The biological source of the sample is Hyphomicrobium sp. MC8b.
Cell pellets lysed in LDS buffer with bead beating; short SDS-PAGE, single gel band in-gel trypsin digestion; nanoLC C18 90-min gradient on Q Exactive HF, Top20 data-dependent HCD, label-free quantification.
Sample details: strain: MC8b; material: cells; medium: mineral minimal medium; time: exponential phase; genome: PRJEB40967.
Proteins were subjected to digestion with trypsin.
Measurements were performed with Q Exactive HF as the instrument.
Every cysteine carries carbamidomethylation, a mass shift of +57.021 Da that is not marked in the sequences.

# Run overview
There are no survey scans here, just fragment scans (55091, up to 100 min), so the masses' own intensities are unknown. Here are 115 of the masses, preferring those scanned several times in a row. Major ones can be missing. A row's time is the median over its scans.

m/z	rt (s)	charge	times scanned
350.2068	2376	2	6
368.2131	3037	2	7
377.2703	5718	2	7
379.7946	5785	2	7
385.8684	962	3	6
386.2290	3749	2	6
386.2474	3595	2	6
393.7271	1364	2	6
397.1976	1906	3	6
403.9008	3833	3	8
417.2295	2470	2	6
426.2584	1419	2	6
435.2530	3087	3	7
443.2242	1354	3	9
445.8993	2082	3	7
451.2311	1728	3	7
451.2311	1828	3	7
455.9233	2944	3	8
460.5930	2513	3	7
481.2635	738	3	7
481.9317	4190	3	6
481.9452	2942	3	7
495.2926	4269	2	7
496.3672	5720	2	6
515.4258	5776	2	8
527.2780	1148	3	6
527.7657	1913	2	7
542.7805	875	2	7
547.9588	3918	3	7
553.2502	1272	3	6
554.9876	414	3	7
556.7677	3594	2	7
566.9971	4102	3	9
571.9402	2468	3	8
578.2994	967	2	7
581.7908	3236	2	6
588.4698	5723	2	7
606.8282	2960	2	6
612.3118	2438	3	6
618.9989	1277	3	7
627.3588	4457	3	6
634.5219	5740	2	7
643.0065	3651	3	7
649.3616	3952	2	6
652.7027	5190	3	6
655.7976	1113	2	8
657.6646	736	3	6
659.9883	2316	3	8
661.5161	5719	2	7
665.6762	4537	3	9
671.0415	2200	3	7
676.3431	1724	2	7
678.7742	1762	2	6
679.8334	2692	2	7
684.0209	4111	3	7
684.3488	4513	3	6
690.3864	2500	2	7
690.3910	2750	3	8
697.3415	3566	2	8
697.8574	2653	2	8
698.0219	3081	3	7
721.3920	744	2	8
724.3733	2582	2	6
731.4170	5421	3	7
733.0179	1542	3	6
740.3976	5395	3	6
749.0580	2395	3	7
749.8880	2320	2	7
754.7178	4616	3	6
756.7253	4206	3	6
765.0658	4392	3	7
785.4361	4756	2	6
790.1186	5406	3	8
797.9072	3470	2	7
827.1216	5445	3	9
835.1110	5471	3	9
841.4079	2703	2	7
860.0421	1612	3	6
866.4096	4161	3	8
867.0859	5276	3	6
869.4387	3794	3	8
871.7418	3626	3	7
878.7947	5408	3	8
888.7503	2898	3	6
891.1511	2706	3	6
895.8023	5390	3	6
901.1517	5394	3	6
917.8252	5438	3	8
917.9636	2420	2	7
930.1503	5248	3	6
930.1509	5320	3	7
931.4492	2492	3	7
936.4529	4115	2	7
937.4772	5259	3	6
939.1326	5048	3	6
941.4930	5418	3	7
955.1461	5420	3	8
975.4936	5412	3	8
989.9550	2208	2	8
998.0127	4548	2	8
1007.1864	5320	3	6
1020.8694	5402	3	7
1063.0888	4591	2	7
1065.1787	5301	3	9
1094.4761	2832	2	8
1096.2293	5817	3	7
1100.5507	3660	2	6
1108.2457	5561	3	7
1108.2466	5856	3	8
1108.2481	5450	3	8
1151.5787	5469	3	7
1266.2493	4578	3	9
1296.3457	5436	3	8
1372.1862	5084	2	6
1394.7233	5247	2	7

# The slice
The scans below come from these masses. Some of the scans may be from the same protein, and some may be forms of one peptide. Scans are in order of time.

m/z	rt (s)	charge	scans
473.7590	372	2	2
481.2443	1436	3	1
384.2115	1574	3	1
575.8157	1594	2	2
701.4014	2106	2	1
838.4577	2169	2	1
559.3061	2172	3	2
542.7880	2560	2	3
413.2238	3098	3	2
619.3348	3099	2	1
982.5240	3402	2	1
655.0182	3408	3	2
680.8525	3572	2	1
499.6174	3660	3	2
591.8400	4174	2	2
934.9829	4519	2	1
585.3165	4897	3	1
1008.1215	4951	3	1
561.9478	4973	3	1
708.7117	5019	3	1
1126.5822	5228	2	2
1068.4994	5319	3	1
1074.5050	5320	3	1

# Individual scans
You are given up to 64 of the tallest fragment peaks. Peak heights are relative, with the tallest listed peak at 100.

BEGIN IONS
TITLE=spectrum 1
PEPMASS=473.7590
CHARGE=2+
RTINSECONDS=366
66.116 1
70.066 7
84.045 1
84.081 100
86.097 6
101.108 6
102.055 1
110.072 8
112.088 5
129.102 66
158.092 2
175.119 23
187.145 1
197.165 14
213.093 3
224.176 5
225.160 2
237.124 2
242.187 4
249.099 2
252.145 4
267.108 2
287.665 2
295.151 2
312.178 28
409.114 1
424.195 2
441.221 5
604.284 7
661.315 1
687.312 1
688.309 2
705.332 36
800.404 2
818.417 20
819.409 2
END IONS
Match: KLTYEHR
Probability correct: 50%
Other candidates: KITYEHR 50%
Protein: Isocitrate dehydrogenase [NADP] (SAMN04488557_1173, A0A1I7N371, Hyphomicrobium facile)
Explained peaks (top candidate):
immonium E-H2O: 84.05
immonium K-NH3: 84.08
immonium L/I: 86.10
a1: 101.11
immonium E: 102.06
immonium H: 110.07
immonium R-NH3: 112.09
y1-NH3: 158.09
y1: 175.12
b2-H2O: 224.18
b2-NH3: 225.16
b2: 242.19
internal EH-H2O: 249.10
internal EH: 267.11
y2-NH3: 295.15
y2: 312.18
y3-NH3: 424.20
y3: 441.22
y4: 604.28
y5-NH3: 688.31
y5: 705.33
y6-H2O: 800.40
y6: 818.42

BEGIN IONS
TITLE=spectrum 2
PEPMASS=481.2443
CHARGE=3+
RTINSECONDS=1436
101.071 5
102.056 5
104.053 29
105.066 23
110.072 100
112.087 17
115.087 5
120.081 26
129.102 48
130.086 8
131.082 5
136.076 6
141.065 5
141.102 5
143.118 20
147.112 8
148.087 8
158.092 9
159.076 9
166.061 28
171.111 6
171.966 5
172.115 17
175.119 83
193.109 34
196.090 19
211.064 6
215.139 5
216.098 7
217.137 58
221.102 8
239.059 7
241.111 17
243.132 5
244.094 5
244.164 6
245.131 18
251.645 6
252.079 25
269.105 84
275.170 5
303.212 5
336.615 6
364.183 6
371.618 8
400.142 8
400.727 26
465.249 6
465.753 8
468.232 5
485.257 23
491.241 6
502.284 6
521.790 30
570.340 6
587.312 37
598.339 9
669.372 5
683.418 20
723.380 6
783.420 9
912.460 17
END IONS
Match: MHMIENAINGRR
Probability correct: 99%
Protein: methylmalonate-semialdehyde dehydrogenase (CoA acylating) (SAMN04488557_1916, A0A1I7NF76, Hyphomicrobium facile)
Explained peaks:
immonium E: 102.06
immonium M: 104.05
immonium H: 110.07
immonium R-NH3: 112.09
y1-NH3: 158.09
y1: 175.12
internal EN-CO: 216.10
internal MI-CO: 217.14
a2: 241.11
y4-NH3++: 243.13
internal EN: 244.09
internal MI: 245.13
y4++: 251.65
b2: 269.11
b3: 400.14
y7++: 400.73
y8++: 465.25
y4-NH3: 485.26
y4: 502.28
y9++: 521.79
y10++: 587.31
y5-NH3: 598.34
y6-NH3: 669.37
y7-NH3: 783.42
y8-NH3: 912.46

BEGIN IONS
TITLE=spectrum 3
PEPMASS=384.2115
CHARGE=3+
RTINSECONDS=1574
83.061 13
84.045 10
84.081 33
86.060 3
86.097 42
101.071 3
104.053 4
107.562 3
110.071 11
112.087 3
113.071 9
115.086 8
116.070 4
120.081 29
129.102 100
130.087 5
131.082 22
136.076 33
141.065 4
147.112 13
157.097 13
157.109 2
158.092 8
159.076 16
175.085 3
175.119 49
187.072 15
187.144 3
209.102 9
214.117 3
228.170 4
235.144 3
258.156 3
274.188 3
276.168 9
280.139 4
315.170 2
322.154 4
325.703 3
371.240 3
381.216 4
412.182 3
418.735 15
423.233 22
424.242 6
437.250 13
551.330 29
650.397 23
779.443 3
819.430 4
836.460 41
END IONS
Match: ASGVGEVKFTR
Probability correct: 99%
Protein: 3-hydroxyacyl-[acyl-carrier-protein] dehydratase FabA (HYPDE_41628, N0BAG7, Hyphomicrobium denitrificans)
Explained peaks:
immonium E-H2O: 84.05
immonium K-NH3: 84.08
immonium R-NH3: 112.09
immonium F: 120.08
internal GV-CO: 129.10
a2: 131.08
b2-H2O: 141.07
internal GV: 157.10
y1-H2O: 157.11
y1-NH3: 158.09
b2: 159.08
y1: 175.12
internal GE: 187.07
internal GVG: 214.12
internal VK: 228.17
y2-H2O: 258.16
y2: 276.17
b4: 315.17
y5++: 325.70
y6-H2O++: 381.22
y7++: 418.74
y3: 423.23
y4: 551.33
y5: 650.40
y6: 779.44
y7-NH3: 819.43
y7: 836.46

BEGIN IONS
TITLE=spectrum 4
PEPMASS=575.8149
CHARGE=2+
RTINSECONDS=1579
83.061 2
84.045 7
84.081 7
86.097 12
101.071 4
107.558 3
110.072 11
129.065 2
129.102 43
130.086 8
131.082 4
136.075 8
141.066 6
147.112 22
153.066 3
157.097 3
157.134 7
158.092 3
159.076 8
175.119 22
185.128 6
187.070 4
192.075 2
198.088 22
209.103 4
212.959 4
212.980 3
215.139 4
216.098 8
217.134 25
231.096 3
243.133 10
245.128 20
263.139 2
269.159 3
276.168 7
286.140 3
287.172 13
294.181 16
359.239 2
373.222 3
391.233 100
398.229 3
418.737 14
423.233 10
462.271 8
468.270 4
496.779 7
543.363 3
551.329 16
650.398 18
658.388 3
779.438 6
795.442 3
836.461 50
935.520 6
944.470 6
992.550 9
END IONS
Same neutral mass as scan 3, in a different charge state and at about the same time. Shared peaks include scan 3's y1, y2, y3, y4, y5, y6, y7 and y7++.
Match: ASGVGEVKFTR
Probability correct: 99%
Protein: 3-hydroxyacyl-[acyl-carrier-protein] dehydratase FabA (HYPDE_41628, N0BAG7, Hyphomicrobium denitrificans)
Explained peaks:
immonium E-H2O: 84.05
immonium K-NH3: 84.08
a2: 131.08
b2-H2O: 141.07
y1-NH3: 158.09
b2: 159.08
y1: 175.12
b3-H2O: 198.09
b3: 216.10
y2: 276.17
internal VGE: 286.14
y7++: 418.74
y3: 423.23
y8++: 468.27
y9++: 496.78
y4: 551.33
y5: 650.40
y6: 779.44
y7: 836.46
y8: 935.52
y9: 992.55

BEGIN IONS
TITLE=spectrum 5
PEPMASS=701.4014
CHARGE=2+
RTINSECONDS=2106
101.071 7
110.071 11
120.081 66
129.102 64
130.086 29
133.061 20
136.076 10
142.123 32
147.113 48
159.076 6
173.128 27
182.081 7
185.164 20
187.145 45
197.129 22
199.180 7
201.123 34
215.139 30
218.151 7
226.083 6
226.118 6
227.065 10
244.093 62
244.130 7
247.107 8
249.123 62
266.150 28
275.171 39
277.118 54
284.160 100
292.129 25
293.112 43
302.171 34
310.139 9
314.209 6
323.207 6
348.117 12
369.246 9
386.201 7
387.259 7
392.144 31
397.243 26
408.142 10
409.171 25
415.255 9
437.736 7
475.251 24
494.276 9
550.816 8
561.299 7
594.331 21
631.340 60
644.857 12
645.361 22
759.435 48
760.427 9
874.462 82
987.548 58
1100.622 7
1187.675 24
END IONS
Match: ITSLIDKGVAEGAK
Probability correct: 99%
Protein: methylmalonate-semialdehyde dehydrogenase (CoA acylating) (SAMN04488557_1916, A0A1I7NF76, Hyphomicrobium facile)
Explained peaks:
y1-H2O: 129.10
y1-NH3: 130.09
y1: 147.11
a2: 187.15
b2-H2O: 197.13
y2-NH3: 201.12
b2: 215.14
y2: 218.15
internal DK: 244.13
y3: 275.17
b3-H2O: 284.16
b3: 302.17
internal SLI: 314.21
y4-H2O: 386.20
a4: 387.26
b4-H2O: 397.24
b4: 415.26
y9++: 437.74
y5: 475.25
y10++: 494.28
y11++: 550.82
y12++: 594.33
y7: 631.34
y13++: 644.86
y8: 759.44
y9: 874.46
y10: 987.55
y11: 1100.62

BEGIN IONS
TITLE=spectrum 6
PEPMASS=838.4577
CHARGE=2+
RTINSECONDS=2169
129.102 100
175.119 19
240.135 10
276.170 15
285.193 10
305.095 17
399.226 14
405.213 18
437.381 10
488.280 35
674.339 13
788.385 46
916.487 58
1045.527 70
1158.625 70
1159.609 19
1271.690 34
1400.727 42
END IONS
Match: FKELLEKNADEIAR
Probability correct: 99%
Protein: methylmalonate-semialdehyde dehydrogenase (CoA acylating) (SAMN04488557_1916, A0A1I7NF76, Hyphomicrobium facile)
Explained peaks:
y1: 175.12
b2: 276.17
b3: 405.21
y4: 488.28
y6: 674.34
y7: 788.39
y8: 916.49
y9: 1045.53
y10: 1158.63
y11: 1271.69
y12: 1400.73

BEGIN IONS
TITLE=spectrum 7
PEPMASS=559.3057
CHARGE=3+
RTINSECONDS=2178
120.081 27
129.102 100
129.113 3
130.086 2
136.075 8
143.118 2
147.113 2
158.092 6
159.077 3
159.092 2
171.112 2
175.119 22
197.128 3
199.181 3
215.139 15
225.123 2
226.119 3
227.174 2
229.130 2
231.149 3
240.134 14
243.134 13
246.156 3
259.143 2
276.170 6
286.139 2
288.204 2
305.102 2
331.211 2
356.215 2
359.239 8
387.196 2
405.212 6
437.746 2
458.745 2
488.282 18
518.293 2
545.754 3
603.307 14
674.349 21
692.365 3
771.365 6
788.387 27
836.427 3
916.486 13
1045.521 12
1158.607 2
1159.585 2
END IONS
Same neutral mass as scan 6, in a different charge state and at about the same time. Recurring here: scan 6's b3, y1, y4, y6, y7, y8, y9 and y10.
Match: FKELLEKNADEIAR
Probability correct: 99%
Protein: methylmalonate-semialdehyde dehydrogenase (CoA acylating) (SAMN04488557_1916, A0A1I7NF76, Hyphomicrobium facile)
Explained peaks:
immonium F: 120.08
immonium R: 129.11
y1-NH3: 158.09
y1: 175.12
internal LL-CO: 199.18
internal EL-CO: 215.14
internal EL-H2O: 225.12
internal LL: 227.17
y2-NH3: 229.13
internal EL: 243.13
y2: 246.16
b2-NH3: 259.14
b2: 276.17
internal ELL: 356.22
y3: 359.24
b3: 405.21
y8++: 458.75
y4: 488.28
b4: 518.29
y5: 603.31
y6: 674.35
y12-NH3++: 692.37
y7-NH3: 771.37
y7: 788.39
y8: 916.49
y9: 1045.52
y10: 1158.61

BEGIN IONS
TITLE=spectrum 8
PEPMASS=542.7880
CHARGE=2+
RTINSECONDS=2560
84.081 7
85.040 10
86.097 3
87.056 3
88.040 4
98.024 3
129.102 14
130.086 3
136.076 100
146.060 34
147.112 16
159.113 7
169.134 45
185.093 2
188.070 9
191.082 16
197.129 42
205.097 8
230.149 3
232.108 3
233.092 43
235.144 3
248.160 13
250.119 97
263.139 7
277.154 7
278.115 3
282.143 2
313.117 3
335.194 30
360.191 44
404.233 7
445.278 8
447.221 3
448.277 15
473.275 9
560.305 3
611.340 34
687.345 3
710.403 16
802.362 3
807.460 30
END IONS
Match: NYPVYLSTK
Probability correct: 99%
Protein: Isocitrate dehydrogenase [NADP] (SAMN04488557_1173, A0A1I7N371, Hyphomicrobium facile)
Explained peaks:
immonium K-NH3: 84.08
immonium L/I: 86.10
a1: 87.06
y1-H2O: 129.10
y1-NH3: 130.09
immonium Y: 136.08
y1: 147.11
internal PV-CO: 169.13
internal PV: 197.13
y2-H2O: 230.15
internal VY-CO: 235.14
y2: 248.16
a2: 250.12
internal VY: 263.14
internal YL: 277.15
b2: 278.12
y3: 335.19
internal YPV: 360.19
y7++: 404.23
y4: 448.28
internal PVYL: 473.28
internal PVYLS: 560.31
y5: 611.34
y6: 710.40
y7: 807.46

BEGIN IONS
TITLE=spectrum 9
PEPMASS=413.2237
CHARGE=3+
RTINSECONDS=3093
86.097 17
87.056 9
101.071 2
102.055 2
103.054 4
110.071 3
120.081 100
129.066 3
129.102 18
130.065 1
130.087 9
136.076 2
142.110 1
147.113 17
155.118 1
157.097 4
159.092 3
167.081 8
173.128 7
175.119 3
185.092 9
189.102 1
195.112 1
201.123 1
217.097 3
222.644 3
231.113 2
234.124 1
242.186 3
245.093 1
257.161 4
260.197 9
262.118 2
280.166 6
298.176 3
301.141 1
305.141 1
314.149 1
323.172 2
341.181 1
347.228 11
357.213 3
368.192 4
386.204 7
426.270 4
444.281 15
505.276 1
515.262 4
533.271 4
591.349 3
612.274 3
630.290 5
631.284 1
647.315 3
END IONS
Match: KGAEFNFPSLK
Probability correct: 99%
Protein: methylmalonate-semialdehyde dehydrogenase (CoA acylating) (SAMN04488557_1916, A0A1I7NF76, Hyphomicrobium facile)
Explained peaks:
immonium L/I: 86.10
immonium N: 87.06
internal GA-CO: 101.07
immonium E: 102.06
b3-H2O++: 120.08
internal GA: 129.07
y1-H2O: 129.10
y1-NH3: 130.09
y1: 147.11
internal SL-CO: 173.13
b4-NH3++: 185.09
internal SL: 201.12
y4++: 222.64
internal FN-CO: 234.12
y2-H2O: 242.19
b3: 257.16
y2: 260.20
internal FN: 262.12
internal PSL-H2O: 280.17
internal PSL: 298.18
y3: 347.23
b4-H2O: 368.19
b4: 386.20
y4-H2O: 426.27
y4: 444.28
a5: 505.28
b5-H2O: 515.26
b5: 533.27
y5: 591.35
b6-NH3: 630.29
b6: 647.32

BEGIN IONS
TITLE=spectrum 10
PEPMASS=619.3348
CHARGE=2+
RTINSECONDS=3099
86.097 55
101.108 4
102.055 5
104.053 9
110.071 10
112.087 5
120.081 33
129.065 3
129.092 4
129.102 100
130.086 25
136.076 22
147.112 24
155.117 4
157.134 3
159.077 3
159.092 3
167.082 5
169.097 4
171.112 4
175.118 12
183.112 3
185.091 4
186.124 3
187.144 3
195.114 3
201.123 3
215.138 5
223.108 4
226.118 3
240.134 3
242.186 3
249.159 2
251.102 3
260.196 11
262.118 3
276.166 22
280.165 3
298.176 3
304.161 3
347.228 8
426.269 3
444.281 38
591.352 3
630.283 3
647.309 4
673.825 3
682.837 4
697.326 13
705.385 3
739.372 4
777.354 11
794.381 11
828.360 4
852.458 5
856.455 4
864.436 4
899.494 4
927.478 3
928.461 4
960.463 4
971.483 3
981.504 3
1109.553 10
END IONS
Same neutral mass as scan 9, in a different charge state and at about the same time. Shared peaks include that scan's b6, y1, y2, y3, y4 and y5.
Match: KGAEFNFPSLK
Probability correct: 99%
Protein: methylmalonate-semialdehyde dehydrogenase (CoA acylating) (SAMN04488557_1916, A0A1I7NF76, Hyphomicrobium facile)
Explained peaks:
immonium L/I: 86.10
a1: 101.11
immonium E: 102.06
immonium F: 120.08
internal GA: 129.07
y1-H2O: 129.10
y1-NH3: 130.09
y1: 147.11
internal PS-H2O: 167.08
b2-NH3: 169.10
internal SL-H2O: 183.11
internal PS: 185.09
b2: 186.12
internal SL: 201.12
b3-NH3: 240.13
y2-H2O: 242.19
y2: 260.20
internal FN: 262.12
internal PSL-H2O: 280.17
internal PSL: 298.18
y3: 347.23
y4-H2O: 426.27
y4: 444.28
y5: 591.35
b6-NH3: 630.28
b6: 647.31
y6: 705.39
b7-NH3: 777.35
b7: 794.38
y7: 852.46
b9-H2O: 960.46
y8: 981.50
y10: 1109.55

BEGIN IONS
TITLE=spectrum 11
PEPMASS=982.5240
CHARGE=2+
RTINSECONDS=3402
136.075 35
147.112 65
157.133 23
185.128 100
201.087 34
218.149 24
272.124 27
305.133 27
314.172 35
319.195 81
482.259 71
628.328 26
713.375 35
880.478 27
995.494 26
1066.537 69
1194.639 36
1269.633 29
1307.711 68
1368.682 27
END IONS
Match: LAEADGVLKADGEVIYTAK as its M+1 isotope
Probability correct: 99%
Protein: a variant or close relative of 3-hydroxyacyl-[acyl-carrier-protein] dehydratase FabA (HYPDE_41628, N0BAG7, Hyphomicrobium denitrificans)
Explained peaks:
immonium Y: 136.08
y1: 147.11
a2: 157.13
b2: 185.13
internal AE: 201.09
y2: 218.15
internal AEA: 272.12
b3: 314.17
y3: 319.20
y4: 482.26
y8: 880.48
y9: 995.49
y10: 1066.54
y11: 1194.64
b13: 1269.63
y12: 1307.71
b14: 1368.68

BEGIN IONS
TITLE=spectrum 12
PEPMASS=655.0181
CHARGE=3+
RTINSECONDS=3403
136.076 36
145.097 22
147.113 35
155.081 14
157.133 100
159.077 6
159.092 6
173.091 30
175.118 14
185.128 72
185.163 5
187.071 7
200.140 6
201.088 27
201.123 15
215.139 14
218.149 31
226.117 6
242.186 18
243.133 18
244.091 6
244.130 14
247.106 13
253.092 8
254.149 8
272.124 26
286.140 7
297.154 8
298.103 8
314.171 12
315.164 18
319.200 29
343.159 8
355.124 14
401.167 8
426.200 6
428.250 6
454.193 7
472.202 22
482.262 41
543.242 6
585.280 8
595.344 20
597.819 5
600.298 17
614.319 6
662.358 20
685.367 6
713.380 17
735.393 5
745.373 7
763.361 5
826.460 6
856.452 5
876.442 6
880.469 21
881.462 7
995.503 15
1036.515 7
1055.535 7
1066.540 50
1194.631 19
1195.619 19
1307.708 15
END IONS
Match: LAEADGVLKADGEVIYTAK
Probability correct: 99%
Protein: a variant or close relative of 3-hydroxyacyl-[acyl-carrier-protein] dehydratase FabA (HYPDE_41628, N0BAG7, Hyphomicrobium denitrificans)
Explained peaks:
immonium Y: 136.08
internal TA-CO: 145.10
y1: 147.11
internal TA-H2O: 155.08
a2: 157.13
internal AD-CO: 159.08
internal TA: 173.09
b2: 185.13
internal AD: 187.07
y2-H2O: 200.14
internal AE: 201.09
y2-NH3: 201.12
y2: 218.15
internal LK: 242.19
internal ADG: 244.09
internal AEA: 272.12
internal GEV: 286.14
b3: 314.17
internal KAD: 315.16
y3: 319.20
internal ADGV: 343.16
internal DGEV: 401.17
internal LKAD: 428.25
y4: 482.26
y5: 595.34
y11++: 597.82
y8: 880.47
y9: 995.50
y10: 1066.54
y11: 1194.63
y12: 1307.71

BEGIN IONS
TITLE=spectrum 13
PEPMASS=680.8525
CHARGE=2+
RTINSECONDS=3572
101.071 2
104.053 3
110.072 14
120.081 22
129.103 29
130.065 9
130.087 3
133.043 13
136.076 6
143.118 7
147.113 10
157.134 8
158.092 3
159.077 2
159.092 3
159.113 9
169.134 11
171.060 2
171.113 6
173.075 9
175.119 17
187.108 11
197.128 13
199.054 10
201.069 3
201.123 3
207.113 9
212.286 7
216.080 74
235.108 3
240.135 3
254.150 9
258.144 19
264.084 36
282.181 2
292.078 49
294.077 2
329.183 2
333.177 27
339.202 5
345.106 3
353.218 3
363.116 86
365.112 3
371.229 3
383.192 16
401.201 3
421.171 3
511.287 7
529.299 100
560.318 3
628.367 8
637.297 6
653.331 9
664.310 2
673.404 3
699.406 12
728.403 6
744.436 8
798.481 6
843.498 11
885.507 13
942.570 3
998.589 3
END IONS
Match: CMAISVAVPVGEK
Probability correct: 99%
Protein: methylmalonate-semialdehyde dehydrogenase (CoA acylating) (SAMN04488557_1916, A0A1I7NF76, Hyphomicrobium facile)
Explained peaks:
immonium M: 104.05
y1-H2O: 129.10
y1-NH3: 130.09
a1: 133.04
internal VA-CO: 143.12
y1: 147.11
internal SV-CO: 159.11
internal VP-CO: 169.13
internal VA: 171.11
internal SV: 187.11
internal VP: 197.13
internal IS: 201.12
internal PVG: 254.15
y2-H2O: 258.14
a2: 264.08
b2: 292.08
y3: 333.18
b3-H2O: 345.11
internal VPVG: 353.22
b3: 363.12
internal AISV: 371.23
internal PVGE: 383.19
y5-H2O: 511.29
y5: 529.30
y6: 628.37
y7: 699.41
y8: 798.48
y9: 885.51
y10: 998.59

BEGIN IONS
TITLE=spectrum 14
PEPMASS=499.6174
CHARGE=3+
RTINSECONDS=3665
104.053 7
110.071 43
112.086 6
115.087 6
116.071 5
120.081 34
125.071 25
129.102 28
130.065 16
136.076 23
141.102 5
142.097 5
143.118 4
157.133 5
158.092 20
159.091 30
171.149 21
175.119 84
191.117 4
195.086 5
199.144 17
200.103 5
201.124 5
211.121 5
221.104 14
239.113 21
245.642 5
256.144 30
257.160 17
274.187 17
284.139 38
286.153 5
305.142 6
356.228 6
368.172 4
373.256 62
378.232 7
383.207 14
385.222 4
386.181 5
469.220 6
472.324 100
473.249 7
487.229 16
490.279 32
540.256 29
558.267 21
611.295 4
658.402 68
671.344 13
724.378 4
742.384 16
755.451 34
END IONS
Match: unknown

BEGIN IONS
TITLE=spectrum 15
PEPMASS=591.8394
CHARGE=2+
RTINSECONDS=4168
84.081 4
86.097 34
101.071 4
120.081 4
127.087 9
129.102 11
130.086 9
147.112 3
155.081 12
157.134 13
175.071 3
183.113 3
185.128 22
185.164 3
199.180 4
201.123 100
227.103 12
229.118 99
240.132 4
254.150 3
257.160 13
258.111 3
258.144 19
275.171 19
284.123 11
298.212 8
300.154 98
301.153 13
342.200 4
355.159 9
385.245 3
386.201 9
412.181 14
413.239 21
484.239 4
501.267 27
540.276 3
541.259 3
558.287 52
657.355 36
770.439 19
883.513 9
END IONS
Match: no reliable match

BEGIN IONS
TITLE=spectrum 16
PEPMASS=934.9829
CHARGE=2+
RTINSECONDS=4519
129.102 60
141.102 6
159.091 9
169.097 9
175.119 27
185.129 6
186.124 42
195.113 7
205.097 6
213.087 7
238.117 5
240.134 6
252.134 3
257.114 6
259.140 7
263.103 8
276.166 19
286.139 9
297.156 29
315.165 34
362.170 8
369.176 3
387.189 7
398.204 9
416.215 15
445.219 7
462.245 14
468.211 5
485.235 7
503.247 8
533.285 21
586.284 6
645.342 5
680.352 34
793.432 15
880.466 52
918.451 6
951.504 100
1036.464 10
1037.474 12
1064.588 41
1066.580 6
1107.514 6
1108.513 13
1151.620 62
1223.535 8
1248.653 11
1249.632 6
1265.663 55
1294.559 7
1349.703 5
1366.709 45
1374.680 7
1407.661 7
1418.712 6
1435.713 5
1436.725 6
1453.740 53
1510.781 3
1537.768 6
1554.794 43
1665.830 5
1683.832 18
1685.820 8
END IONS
Match: GKETSTNSIASIFAWTR
Probability correct: 99%
Protein: Isocitrate dehydrogenase [NADP] (SAMN04488557_1173, A0A1I7N371, Hyphomicrobium facile)
Explained peaks:
immonium W: 159.09
b2-NH3: 169.10
y1: 175.12
internal IA: 185.13
b2: 186.12
y2-NH3: 259.14
y2: 276.17
b3-H2O: 297.16
b3: 315.17
b4-H2O: 398.20
b4: 416.22
y3-NH3: 445.22
y3: 462.25
b5-H2O: 485.24
b5: 503.25
y4: 533.29
b6-H2O: 586.28
y5: 680.35
y6: 793.43
y7: 880.47
b9: 918.45
y8: 951.50
y9: 1064.59
y10: 1151.62
y11: 1265.66
y12: 1366.71
y13-NH3: 1436.73
y13: 1453.74
y14-NH3: 1537.77
y14: 1554.79
y15-H2O: 1665.83
y15: 1683.83

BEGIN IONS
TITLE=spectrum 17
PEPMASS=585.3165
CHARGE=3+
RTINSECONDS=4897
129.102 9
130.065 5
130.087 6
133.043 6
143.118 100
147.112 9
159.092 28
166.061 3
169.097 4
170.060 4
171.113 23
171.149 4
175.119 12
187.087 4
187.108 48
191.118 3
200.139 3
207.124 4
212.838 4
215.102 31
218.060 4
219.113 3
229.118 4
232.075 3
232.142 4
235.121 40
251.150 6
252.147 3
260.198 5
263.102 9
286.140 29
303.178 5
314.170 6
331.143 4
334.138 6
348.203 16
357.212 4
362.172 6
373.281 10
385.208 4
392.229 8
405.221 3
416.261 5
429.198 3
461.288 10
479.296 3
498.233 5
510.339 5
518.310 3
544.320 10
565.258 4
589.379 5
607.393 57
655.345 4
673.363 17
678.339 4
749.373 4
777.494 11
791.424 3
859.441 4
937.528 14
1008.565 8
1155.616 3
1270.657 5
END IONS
Match: GIDVVDFACGIPHLLK
Probability correct: 99%
Protein: methylmalonate-semialdehyde dehydrogenase (CoA acylating) (SAMN04488557_1916, A0A1I7NF76, Hyphomicrobium facile)
Explained peaks:
y1-H2O: 129.10
y1-NH3: 130.09
immonium C(cam): 133.04
a2: 143.12
y1: 147.11
b2: 171.11
internal DV-CO: 187.11
internal FA-CO: 191.12
internal PH-CO: 207.12
internal DV: 215.10
internal CG: 218.06
internal FA: 219.11
internal ID: 229.12
internal AC: 232.08
internal PH: 235.12
internal HL: 251.15
y2: 260.20
internal DF: 263.10
b3: 286.14
internal DVV: 314.17
internal CGI: 331.14
internal DFA: 334.14
internal IPH: 348.20
a4: 357.21
internal VDF: 362.17
y3: 373.28
b4: 385.21
internal GIPH: 405.22
internal DVVD: 429.20
internal IPHL: 461.29
y4: 510.34
y5: 607.39
y7: 777.49
y8: 937.53
y9: 1008.57
y11: 1270.66

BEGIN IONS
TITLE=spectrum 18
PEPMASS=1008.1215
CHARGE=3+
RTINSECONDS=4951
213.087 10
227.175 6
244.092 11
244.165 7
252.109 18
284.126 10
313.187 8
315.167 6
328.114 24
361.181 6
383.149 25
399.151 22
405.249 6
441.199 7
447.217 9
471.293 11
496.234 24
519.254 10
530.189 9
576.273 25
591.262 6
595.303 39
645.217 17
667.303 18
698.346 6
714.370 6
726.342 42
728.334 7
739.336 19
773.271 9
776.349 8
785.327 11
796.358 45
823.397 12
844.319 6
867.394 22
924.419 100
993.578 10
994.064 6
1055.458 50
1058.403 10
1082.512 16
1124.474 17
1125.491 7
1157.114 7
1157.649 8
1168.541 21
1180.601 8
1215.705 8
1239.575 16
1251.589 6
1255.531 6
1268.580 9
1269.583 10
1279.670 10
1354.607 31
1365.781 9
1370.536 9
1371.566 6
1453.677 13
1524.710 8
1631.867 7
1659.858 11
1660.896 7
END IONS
Match: NHMIVMPDADMDQAVDALMGAGYGSAGER
Probability correct: 90%
Protein: methylmalonate-semialdehyde dehydrogenase (CoA acylating) (SAMN04488557_1916, A0A1I7NF76, Hyphomicrobium facile)
Explained peaks:
internal PD: 213.09
internal DQ: 244.09
b2: 252.11
internal PDA: 284.13
y3: 361.18
b3: 383.15
internal PDAD: 399.15
b4: 496.23
y5: 519.25
internal PDADM: 530.19
y6: 576.27
b5: 595.30
internal PDADMD: 645.22
a6: 698.35
b6: 726.34
y7: 739.34
b14++: 785.33
y8: 796.36
b7: 823.40
y9: 867.39
y10: 924.42
y11: 1055.46
b10: 1124.47
y12: 1168.54
y13: 1239.58
b11: 1255.53
y14: 1354.61
y15: 1453.68
y16: 1524.71

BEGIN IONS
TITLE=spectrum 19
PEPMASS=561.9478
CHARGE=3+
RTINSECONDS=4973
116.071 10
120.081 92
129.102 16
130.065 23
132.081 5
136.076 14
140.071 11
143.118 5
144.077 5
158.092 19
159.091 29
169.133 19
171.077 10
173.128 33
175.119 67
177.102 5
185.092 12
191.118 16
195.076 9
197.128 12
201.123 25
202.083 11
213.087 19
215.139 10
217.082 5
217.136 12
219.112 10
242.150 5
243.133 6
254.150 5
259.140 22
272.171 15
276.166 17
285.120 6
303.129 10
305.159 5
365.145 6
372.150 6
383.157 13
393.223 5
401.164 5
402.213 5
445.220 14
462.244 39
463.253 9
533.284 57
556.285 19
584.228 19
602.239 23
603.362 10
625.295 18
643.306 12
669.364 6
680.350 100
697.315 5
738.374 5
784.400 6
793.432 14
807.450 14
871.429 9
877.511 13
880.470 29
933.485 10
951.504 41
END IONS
Against scan 16, this peptide measures about 185.13 Da lighter. The peaks in common include scan 16's y1, y2, y3, y4, y5, y6, y7 and y8.
Match: ETSTNSIASIFAWTR
Probability correct: 99%
Protein: Isocitrate dehydrogenase [NADP] (SAMN04488557_1173, A0A1I7N371, Hyphomicrobium facile)
Explained peaks:
immonium F: 120.08
y1-NH3: 158.09
immonium W: 159.09
internal SI-CO: 173.13
y1: 175.12
internal FA-CO: 191.12
internal SI: 201.12
internal NS: 202.08
b2-H2O: 213.09
internal FA: 219.11
y2-NH3: 259.14
y2: 276.17
internal STN-H2O: 285.12
internal STN: 303.13
b4-H2O: 401.16
y3-NH3: 445.22
y3: 462.24
y4: 533.28
b6-H2O: 602.24
y5: 680.35
y6: 793.43
y7: 880.47
y8-H2O: 933.49
y8: 951.50

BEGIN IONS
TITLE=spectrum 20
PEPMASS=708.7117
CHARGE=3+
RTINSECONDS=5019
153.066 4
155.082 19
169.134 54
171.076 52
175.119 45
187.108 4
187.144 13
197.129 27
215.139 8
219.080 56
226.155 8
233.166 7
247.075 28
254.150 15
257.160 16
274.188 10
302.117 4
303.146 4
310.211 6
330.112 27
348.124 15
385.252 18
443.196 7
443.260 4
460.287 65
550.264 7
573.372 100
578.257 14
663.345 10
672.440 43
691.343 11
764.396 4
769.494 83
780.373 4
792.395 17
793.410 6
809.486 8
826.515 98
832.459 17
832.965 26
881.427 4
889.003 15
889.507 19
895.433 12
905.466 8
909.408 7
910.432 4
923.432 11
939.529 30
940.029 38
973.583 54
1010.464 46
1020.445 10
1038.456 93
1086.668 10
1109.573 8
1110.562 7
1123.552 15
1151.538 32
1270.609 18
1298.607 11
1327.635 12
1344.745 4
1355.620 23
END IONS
Match: DMTIYREEIFGPVLSVVR
Probability correct: 99%
Protein: methylmalonate-semialdehyde dehydrogenase (CoA acylating) (SAMN04488557_1916, A0A1I7NF76, Hyphomicrobium facile)
Explained peaks:
internal GP: 155.08
internal PV-CO: 169.13
y1: 175.12
internal SV: 187.11
internal TI-CO: 187.14
internal PV: 197.13
internal TI: 215.14
a2: 219.08
b2: 247.08
internal GPV: 254.15
y2-NH3: 257.16
y2: 274.19
internal PVL: 310.21
b3-H2O: 330.11
b3: 348.12
y7++: 385.25
b4-H2O: 443.20
y4-NH3: 443.26
y4: 460.29
y5: 573.37
internal YREE: 578.26
y6: 672.44
y7: 769.49
b6: 780.37
y8-NH3: 809.49
y8: 826.52
y14++: 832.46
y14++ 13C: 832.97
y15++: 889.00
y15++ 13C: 889.51
b7: 909.41
y16++: 939.53
y16++ 13C: 940.03
y9: 973.58
a8: 1010.46
b8-H2O: 1020.45
b8: 1038.46
y10: 1086.67
a9: 1123.55
b9: 1151.54
a10: 1270.61
b10: 1298.61
a11: 1327.64
y12: 1344.75
b11: 1355.62

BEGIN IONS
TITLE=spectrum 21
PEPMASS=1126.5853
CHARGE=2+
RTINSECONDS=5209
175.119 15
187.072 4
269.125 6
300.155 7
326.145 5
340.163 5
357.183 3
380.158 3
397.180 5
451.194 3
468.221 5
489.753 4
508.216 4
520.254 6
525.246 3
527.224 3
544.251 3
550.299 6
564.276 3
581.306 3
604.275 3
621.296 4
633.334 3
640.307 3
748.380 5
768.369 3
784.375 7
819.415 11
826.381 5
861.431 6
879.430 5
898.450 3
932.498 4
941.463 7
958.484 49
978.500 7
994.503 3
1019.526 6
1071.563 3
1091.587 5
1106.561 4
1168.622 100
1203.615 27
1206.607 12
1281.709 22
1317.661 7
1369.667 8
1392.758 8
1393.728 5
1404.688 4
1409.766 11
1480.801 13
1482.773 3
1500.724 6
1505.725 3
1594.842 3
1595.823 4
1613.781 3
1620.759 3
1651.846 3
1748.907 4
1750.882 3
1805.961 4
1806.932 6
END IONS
Match: GELFGPGNAQLPLPPMLMVDR
Probability correct: 99%
Protein: 3-hydroxyacyl-[acyl-carrier-protein] dehydratase FabA (HYPDE_41628, N0BAG7, Hyphomicrobium denitrificans)
Explained peaks:
y1: 175.12
b2: 187.07
internal PGN: 269.13
b3: 300.16
internal GPGN: 326.15
internal PGNA: 340.16
internal PGNAQ: 468.22
y4: 520.25
internal PGNAQL: 581.31
y5: 633.33
b7-H2O: 640.31
b9-NH3: 826.38
y7: 861.43
y8-NH3: 941.46
y8: 958.48
y9: 1071.56
y10: 1168.62
y11: 1281.71
y12: 1409.77
y13: 1480.80
y14: 1594.84
y16: 1748.91

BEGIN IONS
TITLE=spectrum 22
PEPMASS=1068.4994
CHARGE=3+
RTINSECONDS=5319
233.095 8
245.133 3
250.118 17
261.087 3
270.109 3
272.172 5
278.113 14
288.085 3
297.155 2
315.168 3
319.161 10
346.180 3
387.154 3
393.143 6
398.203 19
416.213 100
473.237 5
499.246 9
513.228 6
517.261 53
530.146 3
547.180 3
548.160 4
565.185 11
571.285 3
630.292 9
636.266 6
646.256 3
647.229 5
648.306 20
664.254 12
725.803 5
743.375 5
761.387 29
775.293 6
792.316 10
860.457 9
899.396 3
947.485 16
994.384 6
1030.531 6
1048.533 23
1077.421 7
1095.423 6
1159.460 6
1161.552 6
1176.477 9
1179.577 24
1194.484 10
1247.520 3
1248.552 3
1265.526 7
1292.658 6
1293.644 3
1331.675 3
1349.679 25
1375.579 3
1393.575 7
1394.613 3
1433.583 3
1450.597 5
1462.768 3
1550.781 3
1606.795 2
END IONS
Match: NYDGDVQSDTVAQGFGSLGLMTSVLMTPDGK
Probability correct: 99%
Protein: Isocitrate dehydrogenase [NADP] (SAMN04488557_1173, A0A1I7N371, Hyphomicrobium facile)
Explained peaks:
internal MT: 233.10
internal LM: 245.13
a2: 250.12
b2-NH3: 261.09
internal PDG: 270.11
b2: 278.11
internal DGD: 288.09
internal VQS-H2O: 297.16
internal VQS: 315.17
y3: 319.16
internal LMT: 346.18
internal DGDV: 387.15
b3: 393.14
y4-H2O: 398.20
y4: 416.21
y5-H2O: 499.25
y5: 517.26
b5-H2O: 547.18
b5-NH3: 548.16
b5: 565.19
y6-H2O: 630.29
a6: 636.27
b6-H2O: 646.26
b6-NH3: 647.23
y6: 648.31
b6: 664.25
y7-H2O: 743.38
y7: 761.39
b7-NH3: 775.29
b7: 792.32
y8: 860.46
y9: 947.49
b9: 994.38
y10-H2O: 1030.53
y10: 1048.53
b10-H2O: 1077.42
b10: 1095.42
y11-H2O: 1161.55
b11-H2O: 1176.48
y11: 1179.58
b11: 1194.48
b12-H2O: 1247.52
b12: 1265.53
y12: 1292.66
y13-H2O: 1331.68
y13: 1349.68
b13-H2O: 1375.58
b13: 1393.58
b14-NH3: 1433.58
b14: 1450.60
y14: 1462.77
y16: 1606.80

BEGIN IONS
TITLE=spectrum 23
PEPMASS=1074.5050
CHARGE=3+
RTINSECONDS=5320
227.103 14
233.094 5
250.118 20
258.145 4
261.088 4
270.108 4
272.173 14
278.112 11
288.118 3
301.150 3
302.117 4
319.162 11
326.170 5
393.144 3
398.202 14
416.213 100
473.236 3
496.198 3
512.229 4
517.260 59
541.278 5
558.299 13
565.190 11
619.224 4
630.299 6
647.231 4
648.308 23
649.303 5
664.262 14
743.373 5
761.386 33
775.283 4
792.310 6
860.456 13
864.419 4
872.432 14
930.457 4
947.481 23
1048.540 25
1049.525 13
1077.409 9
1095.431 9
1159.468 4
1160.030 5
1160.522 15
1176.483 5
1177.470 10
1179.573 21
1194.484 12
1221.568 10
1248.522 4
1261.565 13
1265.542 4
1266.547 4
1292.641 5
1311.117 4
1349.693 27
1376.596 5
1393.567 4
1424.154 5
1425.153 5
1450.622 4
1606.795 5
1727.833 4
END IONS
Match: NYDGDVQSDTVAQGFGSLGLM[+15.9949]TSVLMTPDGK as its M+2 isotope
Probability correct: 99%
Protein: Isocitrate dehydrogenase [NADP] (SAMN04488557_1173, A0A1I7N371, Hyphomicrobium facile)
Explained peaks:
internal MT: 233.09
a2: 250.12
internal GSL: 258.15
b2-NH3: 261.09
internal PDG: 270.11
b2: 278.11
y3-H2O: 301.15
y3: 319.16
b3: 393.14
y4-H2O: 398.20
y4: 416.21
y5: 517.26
b5: 565.19
y6-H2O: 630.30
b6-NH3: 647.23
y6: 648.31
b6: 664.26
y7-H2O: 743.37
y7: 761.39
b7-NH3: 775.28
b7: 792.31
y8: 860.46
y9-NH3: 930.46
y9: 947.48
y10: 1048.54
b10-H2O: 1077.41
b10: 1095.43
b11-H2O: 1176.48
b11-NH3: 1177.47
b11: 1194.48
b12-NH3: 1248.52
b12: 1265.54
b12 13C: 1266.55
b13: 1393.57
b14: 1450.62

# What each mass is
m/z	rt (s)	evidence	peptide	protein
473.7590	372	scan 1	KLTYEHR (I or L uncertain)	Isocitrate dehydrogenase [NADP] (A0A1I7N371)
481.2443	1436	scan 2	MHMIENAINGRR	methylmalonate-semialdehyde dehydrogenase (CoA acylating) (A0A1I7NF76)
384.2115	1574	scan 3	ASGVGEVKFTR	3-hydroxyacyl-[acyl-carrier-protein] dehydratase FabA (N0BAG7)
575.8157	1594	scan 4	ASGVGEVKFTR	3-hydroxyacyl-[acyl-carrier-protein] dehydratase FabA (N0BAG7)
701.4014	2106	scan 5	ITSLIDKGVAEGAK	methylmalonate-semialdehyde dehydrogenase (CoA acylating) (A0A1I7NF76)
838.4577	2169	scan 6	FKELLEKNADEIAR	methylmalonate-semialdehyde dehydrogenase (CoA acylating) (A0A1I7NF76)
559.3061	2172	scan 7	FKELLEKNADEIAR	methylmalonate-semialdehyde dehydrogenase (CoA acylating) (A0A1I7NF76)
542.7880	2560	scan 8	NYPVYLSTK	Isocitrate dehydrogenase [NADP] (A0A1I7N371)
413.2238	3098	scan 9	KGAEFNFPSLK	methylmalonate-semialdehyde dehydrogenase (CoA acylating) (A0A1I7NF76)
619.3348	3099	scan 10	KGAEFNFPSLK	methylmalonate-semialdehyde dehydrogenase (CoA acylating) (A0A1I7NF76)
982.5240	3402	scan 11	LAEADGVLKADGEVIYTAK as its M+1 isotope	a variant or close relative of 3-hydroxyacyl-[acyl-carrier-protein] dehydratase FabA (N0BAG7)
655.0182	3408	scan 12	LAEADGVLKADGEVIYTAK	a variant or close relative of 3-hydroxyacyl-[acyl-carrier-protein] dehydratase FabA (N0BAG7)
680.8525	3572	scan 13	CMAISVAVPVGEK	methylmalonate-semialdehyde dehydrogenase (CoA acylating) (A0A1I7NF76)
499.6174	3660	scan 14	unassigned	-
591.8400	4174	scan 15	unassigned	-
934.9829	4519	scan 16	GKETSTNSIASIFAWTR	Isocitrate dehydrogenase [NADP] (A0A1I7N371)
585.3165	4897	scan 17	GIDVVDFACGIPHLLK	methylmalonate-semialdehyde dehydrogenase (CoA acylating) (A0A1I7NF76)
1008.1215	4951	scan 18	NHMIVMPDADMDQAVDALMGAGYGSAGER	methylmalonate-semialdehyde dehydrogenase (CoA acylating) (A0A1I7NF76)
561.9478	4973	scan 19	ETSTNSIASIFAWTR	Isocitrate dehydrogenase [NADP] (A0A1I7N371)
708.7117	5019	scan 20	DMTIYREEIFGPVLSVVR	methylmalonate-semialdehyde dehydrogenase (CoA acylating) (A0A1I7NF76)
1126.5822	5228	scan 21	GELFGPGNAQLPLPPMLMVDR	3-hydroxyacyl-[acyl-carrier-protein] dehydratase FabA (N0BAG7)
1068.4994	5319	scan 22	NYDGDVQSDTVAQGFGSLGLMTSVLMTPDGK	Isocitrate dehydrogenase [NADP] (A0A1I7N371)
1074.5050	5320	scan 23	NYDGDVQSDTVAQGFGSLGLM[+15.9949]TSVLMTPDGK as its M+2 isotope	Isocitrate dehydrogenase [NADP] (A0A1I7N371)

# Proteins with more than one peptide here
- Scans 1, 8, 16, 19, 22 and 23: 5 peptides of Isocitrate dehydrogenase [NADP] (SAMN04488557_1173, A0A1I7N371, Hyphomicrobium facile). These scans cover residues 202-210, 241-247, 269-299 and 320-336 of its 406 residues.
- Scans 2, 5, 6, 7, 9, 10, 13, 17, 18 and 20: 8 peptides of methylmalonate-semialdehyde dehydrogenase (CoA acylating) (SAMN04488557_1916, A0A1I7NF76, Hyphomicrobium facile). These scans cover residues 1-12, 72-85, 105-120, 252-293, 333-346, 376-393 and 488-498 of its 498 residues.
- Scans 3, 4, 11, 12 and 21: 3 peptides of 3-hydroxyacyl-[acyl-carrier-protein] dehydratase FabA (HYPDE_41628, N0BAG7, Hyphomicrobium denitrificans) or of its close relatives.